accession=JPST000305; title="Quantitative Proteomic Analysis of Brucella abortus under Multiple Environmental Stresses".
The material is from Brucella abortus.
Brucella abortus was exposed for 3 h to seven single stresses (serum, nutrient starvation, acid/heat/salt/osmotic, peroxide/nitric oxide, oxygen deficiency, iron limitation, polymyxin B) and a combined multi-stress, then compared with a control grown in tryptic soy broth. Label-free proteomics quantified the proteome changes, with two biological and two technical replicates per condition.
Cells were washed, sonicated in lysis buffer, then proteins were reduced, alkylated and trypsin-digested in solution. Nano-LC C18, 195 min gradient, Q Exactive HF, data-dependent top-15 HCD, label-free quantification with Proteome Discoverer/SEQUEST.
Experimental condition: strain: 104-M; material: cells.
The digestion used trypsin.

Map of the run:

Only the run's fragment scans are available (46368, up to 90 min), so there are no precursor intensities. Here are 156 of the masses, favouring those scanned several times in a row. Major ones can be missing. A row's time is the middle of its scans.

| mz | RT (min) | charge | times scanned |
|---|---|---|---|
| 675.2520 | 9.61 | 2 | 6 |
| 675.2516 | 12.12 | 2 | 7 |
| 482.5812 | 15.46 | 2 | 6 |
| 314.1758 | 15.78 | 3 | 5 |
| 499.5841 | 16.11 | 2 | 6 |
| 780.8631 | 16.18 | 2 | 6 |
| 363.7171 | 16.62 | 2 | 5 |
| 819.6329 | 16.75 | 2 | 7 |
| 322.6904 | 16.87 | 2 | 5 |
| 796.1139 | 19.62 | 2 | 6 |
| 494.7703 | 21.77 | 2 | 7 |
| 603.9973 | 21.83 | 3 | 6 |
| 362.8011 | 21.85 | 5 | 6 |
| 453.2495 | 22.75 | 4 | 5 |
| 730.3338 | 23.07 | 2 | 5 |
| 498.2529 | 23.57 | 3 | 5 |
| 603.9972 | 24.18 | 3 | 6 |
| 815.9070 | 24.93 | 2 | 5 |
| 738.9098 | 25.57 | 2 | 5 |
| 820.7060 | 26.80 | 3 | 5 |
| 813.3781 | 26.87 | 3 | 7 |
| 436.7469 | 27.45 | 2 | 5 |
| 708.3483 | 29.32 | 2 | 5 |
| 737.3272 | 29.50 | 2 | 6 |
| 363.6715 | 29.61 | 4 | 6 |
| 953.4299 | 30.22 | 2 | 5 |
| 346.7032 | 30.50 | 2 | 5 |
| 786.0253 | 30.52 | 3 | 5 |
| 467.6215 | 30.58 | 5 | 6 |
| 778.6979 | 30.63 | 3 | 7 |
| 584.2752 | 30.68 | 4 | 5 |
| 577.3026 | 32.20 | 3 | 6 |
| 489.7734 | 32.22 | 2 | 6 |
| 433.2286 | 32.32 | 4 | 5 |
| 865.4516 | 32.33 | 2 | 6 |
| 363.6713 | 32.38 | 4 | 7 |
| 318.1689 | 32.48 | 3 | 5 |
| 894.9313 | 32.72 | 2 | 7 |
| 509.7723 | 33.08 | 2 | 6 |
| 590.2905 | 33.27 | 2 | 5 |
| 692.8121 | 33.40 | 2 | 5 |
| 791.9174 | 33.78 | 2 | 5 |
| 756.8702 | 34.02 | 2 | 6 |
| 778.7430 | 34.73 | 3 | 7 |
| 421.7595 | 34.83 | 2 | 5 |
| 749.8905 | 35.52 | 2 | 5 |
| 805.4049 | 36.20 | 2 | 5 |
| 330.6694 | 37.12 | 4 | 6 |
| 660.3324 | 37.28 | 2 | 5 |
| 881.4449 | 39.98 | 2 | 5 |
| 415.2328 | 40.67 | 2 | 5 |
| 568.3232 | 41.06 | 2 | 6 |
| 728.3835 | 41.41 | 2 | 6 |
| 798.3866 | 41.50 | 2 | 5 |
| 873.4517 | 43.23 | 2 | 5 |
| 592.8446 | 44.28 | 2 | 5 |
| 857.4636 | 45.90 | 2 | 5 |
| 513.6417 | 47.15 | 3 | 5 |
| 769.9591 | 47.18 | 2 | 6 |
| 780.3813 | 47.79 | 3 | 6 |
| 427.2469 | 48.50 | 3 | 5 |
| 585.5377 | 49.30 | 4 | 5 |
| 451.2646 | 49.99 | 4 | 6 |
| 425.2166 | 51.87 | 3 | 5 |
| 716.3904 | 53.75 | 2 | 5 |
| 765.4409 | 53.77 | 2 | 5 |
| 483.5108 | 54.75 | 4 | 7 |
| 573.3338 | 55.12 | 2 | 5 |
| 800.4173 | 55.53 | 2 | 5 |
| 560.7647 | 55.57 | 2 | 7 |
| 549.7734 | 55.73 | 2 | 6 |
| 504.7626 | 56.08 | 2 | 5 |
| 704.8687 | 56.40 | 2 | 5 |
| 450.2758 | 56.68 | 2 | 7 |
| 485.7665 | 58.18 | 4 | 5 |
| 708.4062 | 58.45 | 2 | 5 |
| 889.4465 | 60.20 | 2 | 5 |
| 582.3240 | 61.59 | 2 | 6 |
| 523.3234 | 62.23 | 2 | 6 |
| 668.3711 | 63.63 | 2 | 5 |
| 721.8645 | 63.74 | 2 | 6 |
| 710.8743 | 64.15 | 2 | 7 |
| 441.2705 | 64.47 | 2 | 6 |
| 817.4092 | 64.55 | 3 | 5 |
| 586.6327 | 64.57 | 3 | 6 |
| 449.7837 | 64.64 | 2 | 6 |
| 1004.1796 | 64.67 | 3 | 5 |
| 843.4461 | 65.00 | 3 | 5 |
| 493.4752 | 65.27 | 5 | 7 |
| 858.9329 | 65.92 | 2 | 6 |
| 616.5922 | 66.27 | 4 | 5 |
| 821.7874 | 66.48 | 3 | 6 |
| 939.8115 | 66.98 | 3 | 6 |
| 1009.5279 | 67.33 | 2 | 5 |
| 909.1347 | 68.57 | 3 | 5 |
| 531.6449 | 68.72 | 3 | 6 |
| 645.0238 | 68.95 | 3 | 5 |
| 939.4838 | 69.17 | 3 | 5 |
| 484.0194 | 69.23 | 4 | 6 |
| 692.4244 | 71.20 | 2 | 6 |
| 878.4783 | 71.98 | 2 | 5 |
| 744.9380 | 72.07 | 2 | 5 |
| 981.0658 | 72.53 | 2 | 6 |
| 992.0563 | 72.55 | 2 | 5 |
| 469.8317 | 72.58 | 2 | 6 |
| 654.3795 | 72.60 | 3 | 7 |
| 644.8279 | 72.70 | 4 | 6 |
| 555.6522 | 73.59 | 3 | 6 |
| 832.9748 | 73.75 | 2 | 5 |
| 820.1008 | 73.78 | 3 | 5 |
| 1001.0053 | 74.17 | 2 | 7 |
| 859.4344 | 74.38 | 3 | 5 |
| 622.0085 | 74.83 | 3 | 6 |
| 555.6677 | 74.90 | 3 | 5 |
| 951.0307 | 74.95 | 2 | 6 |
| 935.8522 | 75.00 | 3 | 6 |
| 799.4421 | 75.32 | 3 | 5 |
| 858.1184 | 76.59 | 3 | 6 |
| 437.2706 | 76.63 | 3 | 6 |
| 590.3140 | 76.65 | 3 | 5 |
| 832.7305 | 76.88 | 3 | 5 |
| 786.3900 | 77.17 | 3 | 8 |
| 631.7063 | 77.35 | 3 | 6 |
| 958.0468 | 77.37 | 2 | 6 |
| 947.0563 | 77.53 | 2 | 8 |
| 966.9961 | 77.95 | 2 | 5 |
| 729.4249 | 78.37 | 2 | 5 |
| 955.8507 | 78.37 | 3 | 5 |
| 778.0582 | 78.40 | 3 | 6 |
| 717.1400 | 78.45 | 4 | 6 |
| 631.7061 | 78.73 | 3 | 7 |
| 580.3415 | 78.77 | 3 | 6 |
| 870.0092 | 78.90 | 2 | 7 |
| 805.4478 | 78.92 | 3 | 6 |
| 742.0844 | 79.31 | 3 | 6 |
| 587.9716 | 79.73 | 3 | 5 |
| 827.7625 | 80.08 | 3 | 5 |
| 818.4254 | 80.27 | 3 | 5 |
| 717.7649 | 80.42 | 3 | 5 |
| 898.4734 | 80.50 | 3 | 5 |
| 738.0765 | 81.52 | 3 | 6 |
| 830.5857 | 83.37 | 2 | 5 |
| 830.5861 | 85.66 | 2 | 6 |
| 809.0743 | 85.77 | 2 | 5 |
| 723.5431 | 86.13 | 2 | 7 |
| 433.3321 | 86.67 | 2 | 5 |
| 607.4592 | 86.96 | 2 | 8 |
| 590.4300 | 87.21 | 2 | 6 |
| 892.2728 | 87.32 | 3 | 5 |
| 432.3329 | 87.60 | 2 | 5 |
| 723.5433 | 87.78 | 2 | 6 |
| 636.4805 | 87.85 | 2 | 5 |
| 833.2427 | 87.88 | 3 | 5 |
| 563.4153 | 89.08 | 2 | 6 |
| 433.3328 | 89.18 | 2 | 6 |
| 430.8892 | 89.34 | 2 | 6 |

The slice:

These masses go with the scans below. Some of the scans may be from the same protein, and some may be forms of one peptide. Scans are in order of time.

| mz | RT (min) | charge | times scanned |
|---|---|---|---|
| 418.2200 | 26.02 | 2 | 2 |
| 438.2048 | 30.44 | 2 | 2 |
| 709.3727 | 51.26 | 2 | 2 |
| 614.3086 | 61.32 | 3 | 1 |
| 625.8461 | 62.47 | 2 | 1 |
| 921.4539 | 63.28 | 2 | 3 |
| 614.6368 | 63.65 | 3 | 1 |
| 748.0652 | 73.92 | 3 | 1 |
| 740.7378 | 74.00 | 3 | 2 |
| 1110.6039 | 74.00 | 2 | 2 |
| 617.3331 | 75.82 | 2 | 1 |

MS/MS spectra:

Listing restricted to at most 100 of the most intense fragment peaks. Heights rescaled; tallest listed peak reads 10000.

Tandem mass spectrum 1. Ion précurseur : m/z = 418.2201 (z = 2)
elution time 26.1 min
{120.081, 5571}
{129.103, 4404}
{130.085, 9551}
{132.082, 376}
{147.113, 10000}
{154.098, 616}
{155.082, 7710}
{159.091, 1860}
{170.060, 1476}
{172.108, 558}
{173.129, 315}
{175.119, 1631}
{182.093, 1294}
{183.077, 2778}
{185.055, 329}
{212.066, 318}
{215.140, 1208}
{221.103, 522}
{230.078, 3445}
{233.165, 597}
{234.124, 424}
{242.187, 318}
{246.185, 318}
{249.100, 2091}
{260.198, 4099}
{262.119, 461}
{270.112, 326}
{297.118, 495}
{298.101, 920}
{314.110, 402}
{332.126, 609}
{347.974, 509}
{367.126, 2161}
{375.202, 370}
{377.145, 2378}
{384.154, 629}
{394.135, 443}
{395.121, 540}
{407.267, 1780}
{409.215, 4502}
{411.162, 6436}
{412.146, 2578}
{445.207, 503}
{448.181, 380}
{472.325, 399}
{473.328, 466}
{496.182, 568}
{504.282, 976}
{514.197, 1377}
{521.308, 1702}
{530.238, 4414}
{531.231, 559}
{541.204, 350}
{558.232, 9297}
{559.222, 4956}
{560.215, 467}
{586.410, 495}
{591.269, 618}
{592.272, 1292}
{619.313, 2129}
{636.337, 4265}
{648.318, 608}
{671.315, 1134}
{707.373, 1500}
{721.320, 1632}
Best hit: QADNFIK
Estimated confidence: 99%
Protein: RbsB-2, ribose ABC transporter, periplasmic D-ribose-binding protein (rbsB-2, Q578Y0)
Assignments: 120.08 = immonium F; 129.10 = y1-H2O; 130.09 = y1-NH3; 147.11 = y1; 172.11 = a2; 182.09 = b2-H2O; 183.08 = b2-NH3; 230.08 = int DN; 234.12 = int NF-CO; 242.19 = y2-H2O; 260.20 = y2; 262.12 = int NF; 297.12 = b3-H2O; 298.10 = b3-NH3; 375.20 = int NFI; 377.15 = int DNF; 407.27 = y3; 409.22 = precursor-H2O^2; 411.16 = b4-H2O; 412.15 = b4-NH3; 448.18 = int ADNF; 504.28 = y4-NH3; 521.31 = y4; 558.23 = b5-H2O; 559.22 = b5-NH3; 619.31 = y5-NH3; 636.34 = y5; 671.32 = b6-H2O; 707.37 = y6

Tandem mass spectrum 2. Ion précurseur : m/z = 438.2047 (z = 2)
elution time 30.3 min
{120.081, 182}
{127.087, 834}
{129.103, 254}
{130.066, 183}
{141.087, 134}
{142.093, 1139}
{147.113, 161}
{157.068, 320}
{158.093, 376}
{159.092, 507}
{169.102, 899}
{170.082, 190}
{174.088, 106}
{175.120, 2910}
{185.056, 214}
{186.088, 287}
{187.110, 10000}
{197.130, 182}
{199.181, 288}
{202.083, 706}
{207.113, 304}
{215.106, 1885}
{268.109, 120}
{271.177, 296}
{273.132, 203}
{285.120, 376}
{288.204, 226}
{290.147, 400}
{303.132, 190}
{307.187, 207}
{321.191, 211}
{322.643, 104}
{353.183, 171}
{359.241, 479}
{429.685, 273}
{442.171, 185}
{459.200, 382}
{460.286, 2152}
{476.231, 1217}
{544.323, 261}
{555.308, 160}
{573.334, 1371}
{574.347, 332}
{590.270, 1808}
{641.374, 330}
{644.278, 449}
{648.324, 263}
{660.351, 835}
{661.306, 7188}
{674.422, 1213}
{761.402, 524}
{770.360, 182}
Best hit: DVANWDR
Estimated confidence: 99%
Protein: RbsB-2, ribose ABC transporter, periplasmic D-ribose-binding protein (rbsB-2, Q578Y0)
Assignments: 158.09 = y1-NH3; 159.09 = immonium W; 175.12 = y1; 186.09 = int AN; 187.11 = a2; 215.11 = b2; 290.15 = y2; 322.64 = y5-NH3^2; 459.20 = y3-NH3; 476.23 = y3; 590.27 = y4; 644.28 = y5-NH3; 661.31 = y5

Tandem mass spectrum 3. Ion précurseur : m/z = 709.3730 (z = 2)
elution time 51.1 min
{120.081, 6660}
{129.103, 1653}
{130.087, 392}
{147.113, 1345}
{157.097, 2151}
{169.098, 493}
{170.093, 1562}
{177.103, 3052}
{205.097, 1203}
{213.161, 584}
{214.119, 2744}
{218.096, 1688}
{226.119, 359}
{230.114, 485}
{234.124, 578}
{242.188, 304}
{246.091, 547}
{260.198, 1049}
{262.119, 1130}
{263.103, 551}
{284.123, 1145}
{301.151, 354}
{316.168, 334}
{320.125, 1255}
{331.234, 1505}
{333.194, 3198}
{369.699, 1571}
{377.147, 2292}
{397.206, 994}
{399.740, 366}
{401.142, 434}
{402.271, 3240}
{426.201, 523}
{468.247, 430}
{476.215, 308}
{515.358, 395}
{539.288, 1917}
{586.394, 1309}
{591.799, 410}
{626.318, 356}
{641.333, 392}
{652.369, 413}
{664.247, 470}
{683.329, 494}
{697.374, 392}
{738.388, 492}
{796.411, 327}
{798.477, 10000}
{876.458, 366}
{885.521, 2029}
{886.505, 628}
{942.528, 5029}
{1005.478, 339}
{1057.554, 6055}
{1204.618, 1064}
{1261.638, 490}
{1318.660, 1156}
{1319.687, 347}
Best hit: VGGFDGSPDAIAAIK
Estimated confidence: 99%
Protein: RbsB-2, ribose ABC transporter, periplasmic D-ribose-binding protein (rbsB-2, Q578Y0)
Assignments: 120.08 = immonium F; 129.10 = a2; 130.09 = y1-NH3; 147.11 = y1; 157.10 = b2; 177.10 = int GF-CO; 205.10 = int GF; 214.12 = b3; 242.19 = y2-H2O; 260.20 = y2; 262.12 = int GGF; 263.10 = int FD; 284.12 = int PDA; 320.13 = int GFD; 331.23 = y3; 377.15 = int GGFD; 397.21 = int PDAI; 399.74 = y8^2; 402.27 = y4; 468.25 = int PDAIA; 476.22 = b5; 515.36 = y5; 586.39 = y6; 798.48 = y8; 942.53 = y10; 1057.55 = y11; 1204.62 = y12; 1261.64 = y13; 1318.66 = y14

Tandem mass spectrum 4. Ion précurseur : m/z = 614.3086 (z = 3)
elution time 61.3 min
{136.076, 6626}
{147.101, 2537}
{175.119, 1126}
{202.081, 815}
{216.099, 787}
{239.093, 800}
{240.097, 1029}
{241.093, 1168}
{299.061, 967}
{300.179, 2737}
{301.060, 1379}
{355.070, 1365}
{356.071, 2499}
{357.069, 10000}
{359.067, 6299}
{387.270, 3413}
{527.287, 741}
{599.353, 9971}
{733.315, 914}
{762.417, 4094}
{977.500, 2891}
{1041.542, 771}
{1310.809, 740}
Best hit: SNGYETVLSQYPDLVR
Estimated confidence: 90%
Protein: RbsB-2, ribose ABC transporter, periplasmic D-ribose-binding protein (rbsB-2, Q578Y0)
Assignments: 136.08 = immonium Y; 175.12 = y1; 202.08 = b2; 216.10 = int SQ; 241.09 = b3-H2O; 300.18 = y5^2; 387.27 = y3; 599.35 = y5; 733.32 = b7-H2O; 762.42 = y6; 977.50 = y8

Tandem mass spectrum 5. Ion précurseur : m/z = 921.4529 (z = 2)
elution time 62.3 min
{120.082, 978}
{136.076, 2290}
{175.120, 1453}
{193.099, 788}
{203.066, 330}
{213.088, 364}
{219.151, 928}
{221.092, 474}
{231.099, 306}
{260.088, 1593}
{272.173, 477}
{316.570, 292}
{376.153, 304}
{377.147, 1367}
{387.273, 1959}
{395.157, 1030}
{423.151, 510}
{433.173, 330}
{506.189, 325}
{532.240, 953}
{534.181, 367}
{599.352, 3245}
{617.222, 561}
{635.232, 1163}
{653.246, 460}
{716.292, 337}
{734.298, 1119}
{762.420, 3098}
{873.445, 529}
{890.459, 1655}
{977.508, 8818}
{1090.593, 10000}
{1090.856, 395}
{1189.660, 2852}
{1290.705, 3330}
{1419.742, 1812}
Relative to scan 4, the neutral mass is about 0.99 Da heavier. The peaks in common include scan 4's y1, y3, y5, y6 and y8. Moved by the same mass: that scan's b2 to 203.07.
Best hit: SN(deam)GYETVLSQYPDLVR
Estimated confidence: 98%
Protein: RbsB-2, ribose ABC transporter, periplasmic D-ribose-binding protein (rbsB-2, Q578Y0)
Assignments: 136.08 = immonium Y; 175.12 = y1; 193.10 = int GY-CO; 203.07 = b2; 213.09 = int PD; 221.09 = int GY; 231.10 = int ET; 260.09 = b3; 376.15 = int YPD; 387.27 = y3; 395.16 = a4; 423.15 = b4; 534.18 = b5-H2O; 599.35 = y5; 635.23 = b6-H2O; 653.25 = b6; 734.30 = b7-H2O; 762.42 = y6; 873.45 = y7-NH3; 977.51 = y8; 1090.59 = y9; 1189.66 = y10; 1290.71 = y11; 1419.74 = y12

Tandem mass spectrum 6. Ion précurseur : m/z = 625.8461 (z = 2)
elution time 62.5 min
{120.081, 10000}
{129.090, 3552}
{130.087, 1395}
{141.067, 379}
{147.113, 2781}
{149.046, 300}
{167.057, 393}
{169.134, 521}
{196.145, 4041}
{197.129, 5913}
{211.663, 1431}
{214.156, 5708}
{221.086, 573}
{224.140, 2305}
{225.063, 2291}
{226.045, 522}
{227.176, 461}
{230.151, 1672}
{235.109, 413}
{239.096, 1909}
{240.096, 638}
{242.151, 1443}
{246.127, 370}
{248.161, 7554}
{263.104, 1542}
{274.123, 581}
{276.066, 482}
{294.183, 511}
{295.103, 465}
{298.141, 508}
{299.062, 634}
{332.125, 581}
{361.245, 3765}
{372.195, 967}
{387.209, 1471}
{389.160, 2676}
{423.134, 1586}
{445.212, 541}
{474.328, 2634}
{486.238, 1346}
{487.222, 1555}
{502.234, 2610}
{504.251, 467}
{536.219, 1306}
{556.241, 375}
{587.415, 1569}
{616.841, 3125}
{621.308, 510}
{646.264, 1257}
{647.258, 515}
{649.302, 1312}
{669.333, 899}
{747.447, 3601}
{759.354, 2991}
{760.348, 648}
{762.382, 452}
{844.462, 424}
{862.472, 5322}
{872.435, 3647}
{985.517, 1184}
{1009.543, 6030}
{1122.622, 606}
Best hit: QLFDC(cam)ILITK
Estimated confidence: 99%
Protein: RbsB-2, ribose ABC transporter, periplasmic D-ribose-binding protein (rbsB-2, Q578Y0)
Assignments: 120.08 = immonium F; 130.09 = y1-NH3; 147.11 = y1; 214.16 = a2; 224.14 = b2-H2O; 227.18 = int IL; 230.15 = y2-H2O; 235.11 = int FD-CO; 242.15 = b2; 246.13 = int C(cam)I-CO; 248.16 = y2; 263.10 = int FD; 274.12 = int C(cam)I; 276.07 = int DC(cam); 361.25 = y3; 372.20 = b3-NH3; 387.21 = int C(cam)IL; 423.13 = int FDC(cam); 474.33 = y4; 486.24 = b4-H2O; 487.22 = b4-NH3; 502.23 = int DC(cam)IL; 504.25 = b4; 536.22 = int LFDC(cam); 587.42 = y5; 616.84 = precursor-H2O^2; 646.26 = b5-H2O; 647.26 = b5-NH3; 747.45 = y6; 759.35 = b6-H2O; 844.46 = y7-H2O; 862.47 = y7; 872.44 = b7-H2O; 985.52 = b8-H2O; 1009.54 = y8; 1122.62 = y9

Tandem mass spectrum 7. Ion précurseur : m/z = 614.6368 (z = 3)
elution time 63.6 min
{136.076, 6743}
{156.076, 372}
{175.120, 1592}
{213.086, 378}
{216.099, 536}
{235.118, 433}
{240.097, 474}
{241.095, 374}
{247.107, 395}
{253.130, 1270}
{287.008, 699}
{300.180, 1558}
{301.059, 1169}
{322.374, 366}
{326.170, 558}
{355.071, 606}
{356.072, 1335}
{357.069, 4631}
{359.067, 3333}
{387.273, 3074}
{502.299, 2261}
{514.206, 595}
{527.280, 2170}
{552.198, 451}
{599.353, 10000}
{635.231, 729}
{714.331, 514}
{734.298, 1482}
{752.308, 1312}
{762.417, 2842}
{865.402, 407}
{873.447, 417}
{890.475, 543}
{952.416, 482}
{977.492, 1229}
Same neutral mass as scan 5, in a different charge state. The peaks in common include that scan's y1, y3, y5, y6 and y8.
Best hit: SN(deam)GYETVLSQYPDLVR
Estimated confidence: 85%
Protein: RbsB-2, ribose ABC transporter, periplasmic D-ribose-binding protein (rbsB-2, Q578Y0)
Assignments: 136.08 = immonium Y; 175.12 = y1; 213.09 = int PD; 216.10 = int SQ; 300.18 = y5^2; 326.17 = int PDL; 387.27 = y3; 502.30 = y4; 552.20 = b5; 599.35 = y5; 635.23 = b6-H2O; 734.30 = b7-H2O; 752.31 = b7; 762.42 = y6; 865.40 = b8; 873.45 = y7-NH3; 890.48 = y7; 952.42 = b9; 977.49 = y8

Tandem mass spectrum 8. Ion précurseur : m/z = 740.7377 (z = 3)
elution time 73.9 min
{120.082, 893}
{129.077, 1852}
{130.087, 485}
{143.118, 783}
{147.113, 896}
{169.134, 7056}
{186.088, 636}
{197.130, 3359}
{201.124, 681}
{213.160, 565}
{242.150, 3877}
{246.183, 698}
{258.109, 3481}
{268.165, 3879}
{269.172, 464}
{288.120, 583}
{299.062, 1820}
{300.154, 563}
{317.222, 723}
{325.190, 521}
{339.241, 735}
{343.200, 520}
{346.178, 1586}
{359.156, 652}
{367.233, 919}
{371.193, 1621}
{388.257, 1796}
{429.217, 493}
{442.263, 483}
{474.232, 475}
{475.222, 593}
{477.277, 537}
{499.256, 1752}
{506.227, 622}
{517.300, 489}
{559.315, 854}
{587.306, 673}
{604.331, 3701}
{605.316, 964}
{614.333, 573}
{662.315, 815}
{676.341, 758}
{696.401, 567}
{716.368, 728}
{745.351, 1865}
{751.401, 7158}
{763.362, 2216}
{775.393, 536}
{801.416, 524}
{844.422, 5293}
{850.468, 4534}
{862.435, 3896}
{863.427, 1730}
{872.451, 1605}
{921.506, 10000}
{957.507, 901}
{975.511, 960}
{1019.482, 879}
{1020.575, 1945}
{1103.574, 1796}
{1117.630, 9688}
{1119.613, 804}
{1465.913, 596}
Best hit: AGELQYTVLQPVAVFSEAAVK
Estimated confidence: 99%
Protein: RbsB-2, ribose ABC transporter, periplasmic D-ribose-binding protein (rbsB-2, Q578Y0)
Assignments: 120.08 = immonium F; 130.09 = y1-NH3; 147.11 = y1; 169.13 = int PV-CO; 197.13 = int PV; 201.12 = int TV; 213.16 = int VL; 242.15 = int LQ; 246.18 = y2; 258.11 = b3; 268.17 = int PVA; 288.12 = int SEA; 300.15 = int GEL; 317.22 = y3; 325.19 = int QPV; 343.20 = a4; 359.16 = int SEAA; 367.23 = int PVAV; 371.19 = b4; 388.26 = y4; 499.26 = b5; 517.30 = y5; 559.32 = y11^2; 587.31 = y6-NH3; 604.33 = y6; 662.32 = b6; 745.35 = b7-H2O; 751.40 = y7; 763.36 = b7; 844.42 = b8-H2O; 850.47 = y8; 862.44 = b8; 921.51 = y9; 957.51 = b9-H2O; 975.51 = b9; 1020.58 = y10; 1103.57 = b10; 1117.63 = y11

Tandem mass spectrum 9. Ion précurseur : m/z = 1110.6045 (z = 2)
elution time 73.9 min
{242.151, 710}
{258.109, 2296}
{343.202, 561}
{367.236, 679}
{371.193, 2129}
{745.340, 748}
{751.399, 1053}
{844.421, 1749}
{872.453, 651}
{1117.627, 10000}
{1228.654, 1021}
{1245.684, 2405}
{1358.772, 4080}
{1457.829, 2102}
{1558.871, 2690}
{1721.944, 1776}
Same neutral mass as scan 8, at another charge and at about the same time. Recurring here: that scan's b3, b4, y7 and y11.
Best hit: AGELQYTVLQPVAVFSEAAVK
Estimated confidence: 90%
Protein: RbsB-2, ribose ABC transporter, periplasmic D-ribose-binding protein (rbsB-2, Q578Y0)
Assignments: 242.15 = int LQ; 258.11 = b3; 367.24 = int PVAV; 371.19 = b4; 751.40 = y7; 844.42 = b8-H2O; 1117.63 = y11; 1228.65 = y12-NH3; 1245.68 = y12; 1358.77 = y13; 1457.83 = y14; 1721.94 = y16

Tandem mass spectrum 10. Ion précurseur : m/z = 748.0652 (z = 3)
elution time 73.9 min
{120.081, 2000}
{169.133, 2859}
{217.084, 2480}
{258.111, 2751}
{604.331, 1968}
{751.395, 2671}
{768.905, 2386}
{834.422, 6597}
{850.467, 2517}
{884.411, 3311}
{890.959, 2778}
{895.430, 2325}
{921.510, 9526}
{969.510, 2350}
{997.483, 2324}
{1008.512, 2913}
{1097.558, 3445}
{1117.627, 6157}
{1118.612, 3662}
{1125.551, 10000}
Best hit: AGELQYTVLQPVAVFSEAAVK with a sodium ion in place of a proton (+21.982 Da); the site is not settled
Estimated confidence: 40%
Protein: RbsB-2, ribose ABC transporter, periplasmic D-ribose-binding protein (rbsB-2, Q578Y0), if the peptide is right
Assignments: 120.08 = immonium F; 604.33 = y6; 751.40 = y7; 850.47 = y8; 884.41 = b8; 921.51 = y9; 997.48 = b9; 1097.56 = a10; 1117.63 = y11; 1125.55 = b10

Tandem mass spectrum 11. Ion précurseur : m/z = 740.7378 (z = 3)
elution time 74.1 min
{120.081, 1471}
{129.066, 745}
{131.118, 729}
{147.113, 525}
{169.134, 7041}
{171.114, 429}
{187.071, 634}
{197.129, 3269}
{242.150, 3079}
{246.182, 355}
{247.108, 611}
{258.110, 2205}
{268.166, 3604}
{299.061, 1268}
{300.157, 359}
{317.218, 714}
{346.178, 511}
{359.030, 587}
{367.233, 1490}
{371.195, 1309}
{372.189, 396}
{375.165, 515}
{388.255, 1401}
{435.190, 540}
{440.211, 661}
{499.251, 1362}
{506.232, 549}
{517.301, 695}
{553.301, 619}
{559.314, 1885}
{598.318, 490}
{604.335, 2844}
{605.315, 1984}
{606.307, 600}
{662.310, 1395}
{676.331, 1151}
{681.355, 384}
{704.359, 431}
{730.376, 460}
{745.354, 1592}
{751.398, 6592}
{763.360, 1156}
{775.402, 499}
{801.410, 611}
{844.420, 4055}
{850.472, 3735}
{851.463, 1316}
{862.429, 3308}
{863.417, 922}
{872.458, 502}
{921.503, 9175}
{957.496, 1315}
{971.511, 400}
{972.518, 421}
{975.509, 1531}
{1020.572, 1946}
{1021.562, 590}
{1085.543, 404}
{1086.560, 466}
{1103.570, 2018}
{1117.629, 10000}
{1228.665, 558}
Same precursor as scan 8 and at about the same time. Recurring here: scan 8's y5, y6, y7, y8, y9, y10, y11 and y11^2.
Best hit: AGELQYTVLQPVAVFSEAAVK
Estimated confidence: 99%
Protein: RbsB-2, ribose ABC transporter, periplasmic D-ribose-binding protein (rbsB-2, Q578Y0)
Assignments: 120.08 = immonium F; 129.07 = b2; 147.11 = y1; 169.13 = int PV-CO; 171.11 = int VA; 187.07 = int GE; 197.13 = int PV; 242.15 = int LQ; 246.18 = y2; 258.11 = b3; 268.17 = int PVA; 300.16 = int GEL; 317.22 = y3; 367.23 = int PVAV; 371.20 = b4; 388.26 = y4; 435.19 = int FSEA; 499.25 = b5; 517.30 = y5; 559.31 = y11^2; 604.34 = y6; 662.31 = b6; 745.35 = b7-H2O; 751.40 = y7; 763.36 = b7; 844.42 = b8-H2O; 850.47 = y8; 862.43 = b8; 921.50 = y9; 957.50 = b9-H2O; 975.51 = b9; 1020.57 = y10; 1085.54 = b10-H2O; 1086.56 = b10-NH3; 1103.57 = b10; 1117.63 = y11; 1228.67 = y12-NH3

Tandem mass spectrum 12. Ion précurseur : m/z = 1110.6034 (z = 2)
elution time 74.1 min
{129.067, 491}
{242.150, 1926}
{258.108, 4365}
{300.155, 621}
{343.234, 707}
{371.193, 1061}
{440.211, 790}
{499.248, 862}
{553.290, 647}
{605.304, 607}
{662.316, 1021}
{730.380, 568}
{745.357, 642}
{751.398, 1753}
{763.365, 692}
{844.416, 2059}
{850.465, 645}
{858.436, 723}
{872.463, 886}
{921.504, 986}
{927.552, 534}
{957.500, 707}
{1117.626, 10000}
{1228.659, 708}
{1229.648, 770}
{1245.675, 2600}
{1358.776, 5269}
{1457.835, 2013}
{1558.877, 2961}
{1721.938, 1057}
The same neutral mass as scan 11, at another charge and at about the same time. Recurring here: that scan's b4, b5, b6, b7, y7, y8, y9 and y11.
Best hit: AGELQYTVLQPVAVFSEAAVK
Estimated confidence: 99%
Protein: RbsB-2, ribose ABC transporter, periplasmic D-ribose-binding protein (rbsB-2, Q578Y0)
Assignments: 129.07 = b2; 242.15 = int LQ; 258.11 = b3; 300.16 = int GEL; 371.19 = b4; 499.25 = b5; 662.32 = b6; 745.36 = b7-H2O; 751.40 = y7; 763.37 = b7; 844.42 = b8-H2O; 850.47 = y8; 921.50 = y9; 957.50 = b9-H2O; 1117.63 = y11; 1228.66 = y12-NH3; 1245.68 = y12; 1358.78 = y13; 1457.84 = y14; 1558.88 = y15; 1721.94 = y16

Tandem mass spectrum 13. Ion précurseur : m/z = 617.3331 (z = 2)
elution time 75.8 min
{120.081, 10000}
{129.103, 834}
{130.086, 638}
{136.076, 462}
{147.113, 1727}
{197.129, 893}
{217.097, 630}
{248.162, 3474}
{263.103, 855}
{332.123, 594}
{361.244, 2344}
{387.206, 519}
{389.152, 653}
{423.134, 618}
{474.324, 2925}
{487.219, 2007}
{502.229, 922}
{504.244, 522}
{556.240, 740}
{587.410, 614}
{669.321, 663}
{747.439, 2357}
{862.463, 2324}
Compared with scan 6, the neutral mass is about 17.03 Da lighter. Shared peaks include scan 6's y1, y2, y3, y4, y5, y6 and y7. Moved by the same mass: that scan's b4 to 487.22.
Best hit: (pyro)-QLFDC(cam)ILITK
Estimated confidence: 99%
Protein: RbsB-2, ribose ABC transporter, periplasmic D-ribose-binding protein (rbsB-2, Q578Y0)
Assignments: 120.08 = immonium F; 129.10 = y1-H2O; 130.09 = y1-NH3; 147.11 = y1; 197.13 = a2; 248.16 = y2; 263.10 = int FD; 361.24 = y3; 387.21 = int C(cam)IL; 423.13 = int FDC(cam); 474.32 = y4; 487.22 = b4; 502.23 = int DC(cam)IL; 587.41 = y5; 747.44 = y6; 862.46 = y7

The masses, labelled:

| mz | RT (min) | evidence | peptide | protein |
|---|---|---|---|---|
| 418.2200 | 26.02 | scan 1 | QADNFIK | rbsB-2 |
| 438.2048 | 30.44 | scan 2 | DVANWDR | rbsB-2 |
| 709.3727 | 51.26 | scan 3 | VGGFDGSPDAIAAIK | rbsB-2 |
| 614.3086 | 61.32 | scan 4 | SNGYETVLSQYPDLVR | rbsB-2 |
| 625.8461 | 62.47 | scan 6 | QLFDC(cam)ILITK | rbsB-2 |
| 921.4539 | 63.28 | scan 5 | SN(deam)GYETVLSQYPDLVR | rbsB-2 |
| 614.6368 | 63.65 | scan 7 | SN(deam)GYETVLSQYPDLVR | rbsB-2 |
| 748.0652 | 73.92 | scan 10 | AGELQYTVLQPVAVFSEAAVK plus a sodium ion in place of a proton (+21.982 Da), site not determined (only a guess) | rbsB-2, if the peptide is right |
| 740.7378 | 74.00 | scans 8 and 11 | AGELQYTVLQPVAVFSEAAVK | rbsB-2 |
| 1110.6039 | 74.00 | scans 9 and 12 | AGELQYTVLQPVAVFSEAAVK | rbsB-2 |
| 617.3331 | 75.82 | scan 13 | (pyro)-QLFDC(cam)ILITK | rbsB-2 |

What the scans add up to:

- Scans 1, 2, 3, 4, 5, 6, 7, 8, 9, 11, 12 and 13: 6 peptides of RbsB-2, ribose ABC transporter, periplasmic D-ribose-binding protein (rbsB-2, Q578Y0). These scans cover residues 168-183, 187-193, 239-281 and 292-301 of its 315 residues. Scan 10 may belong here too.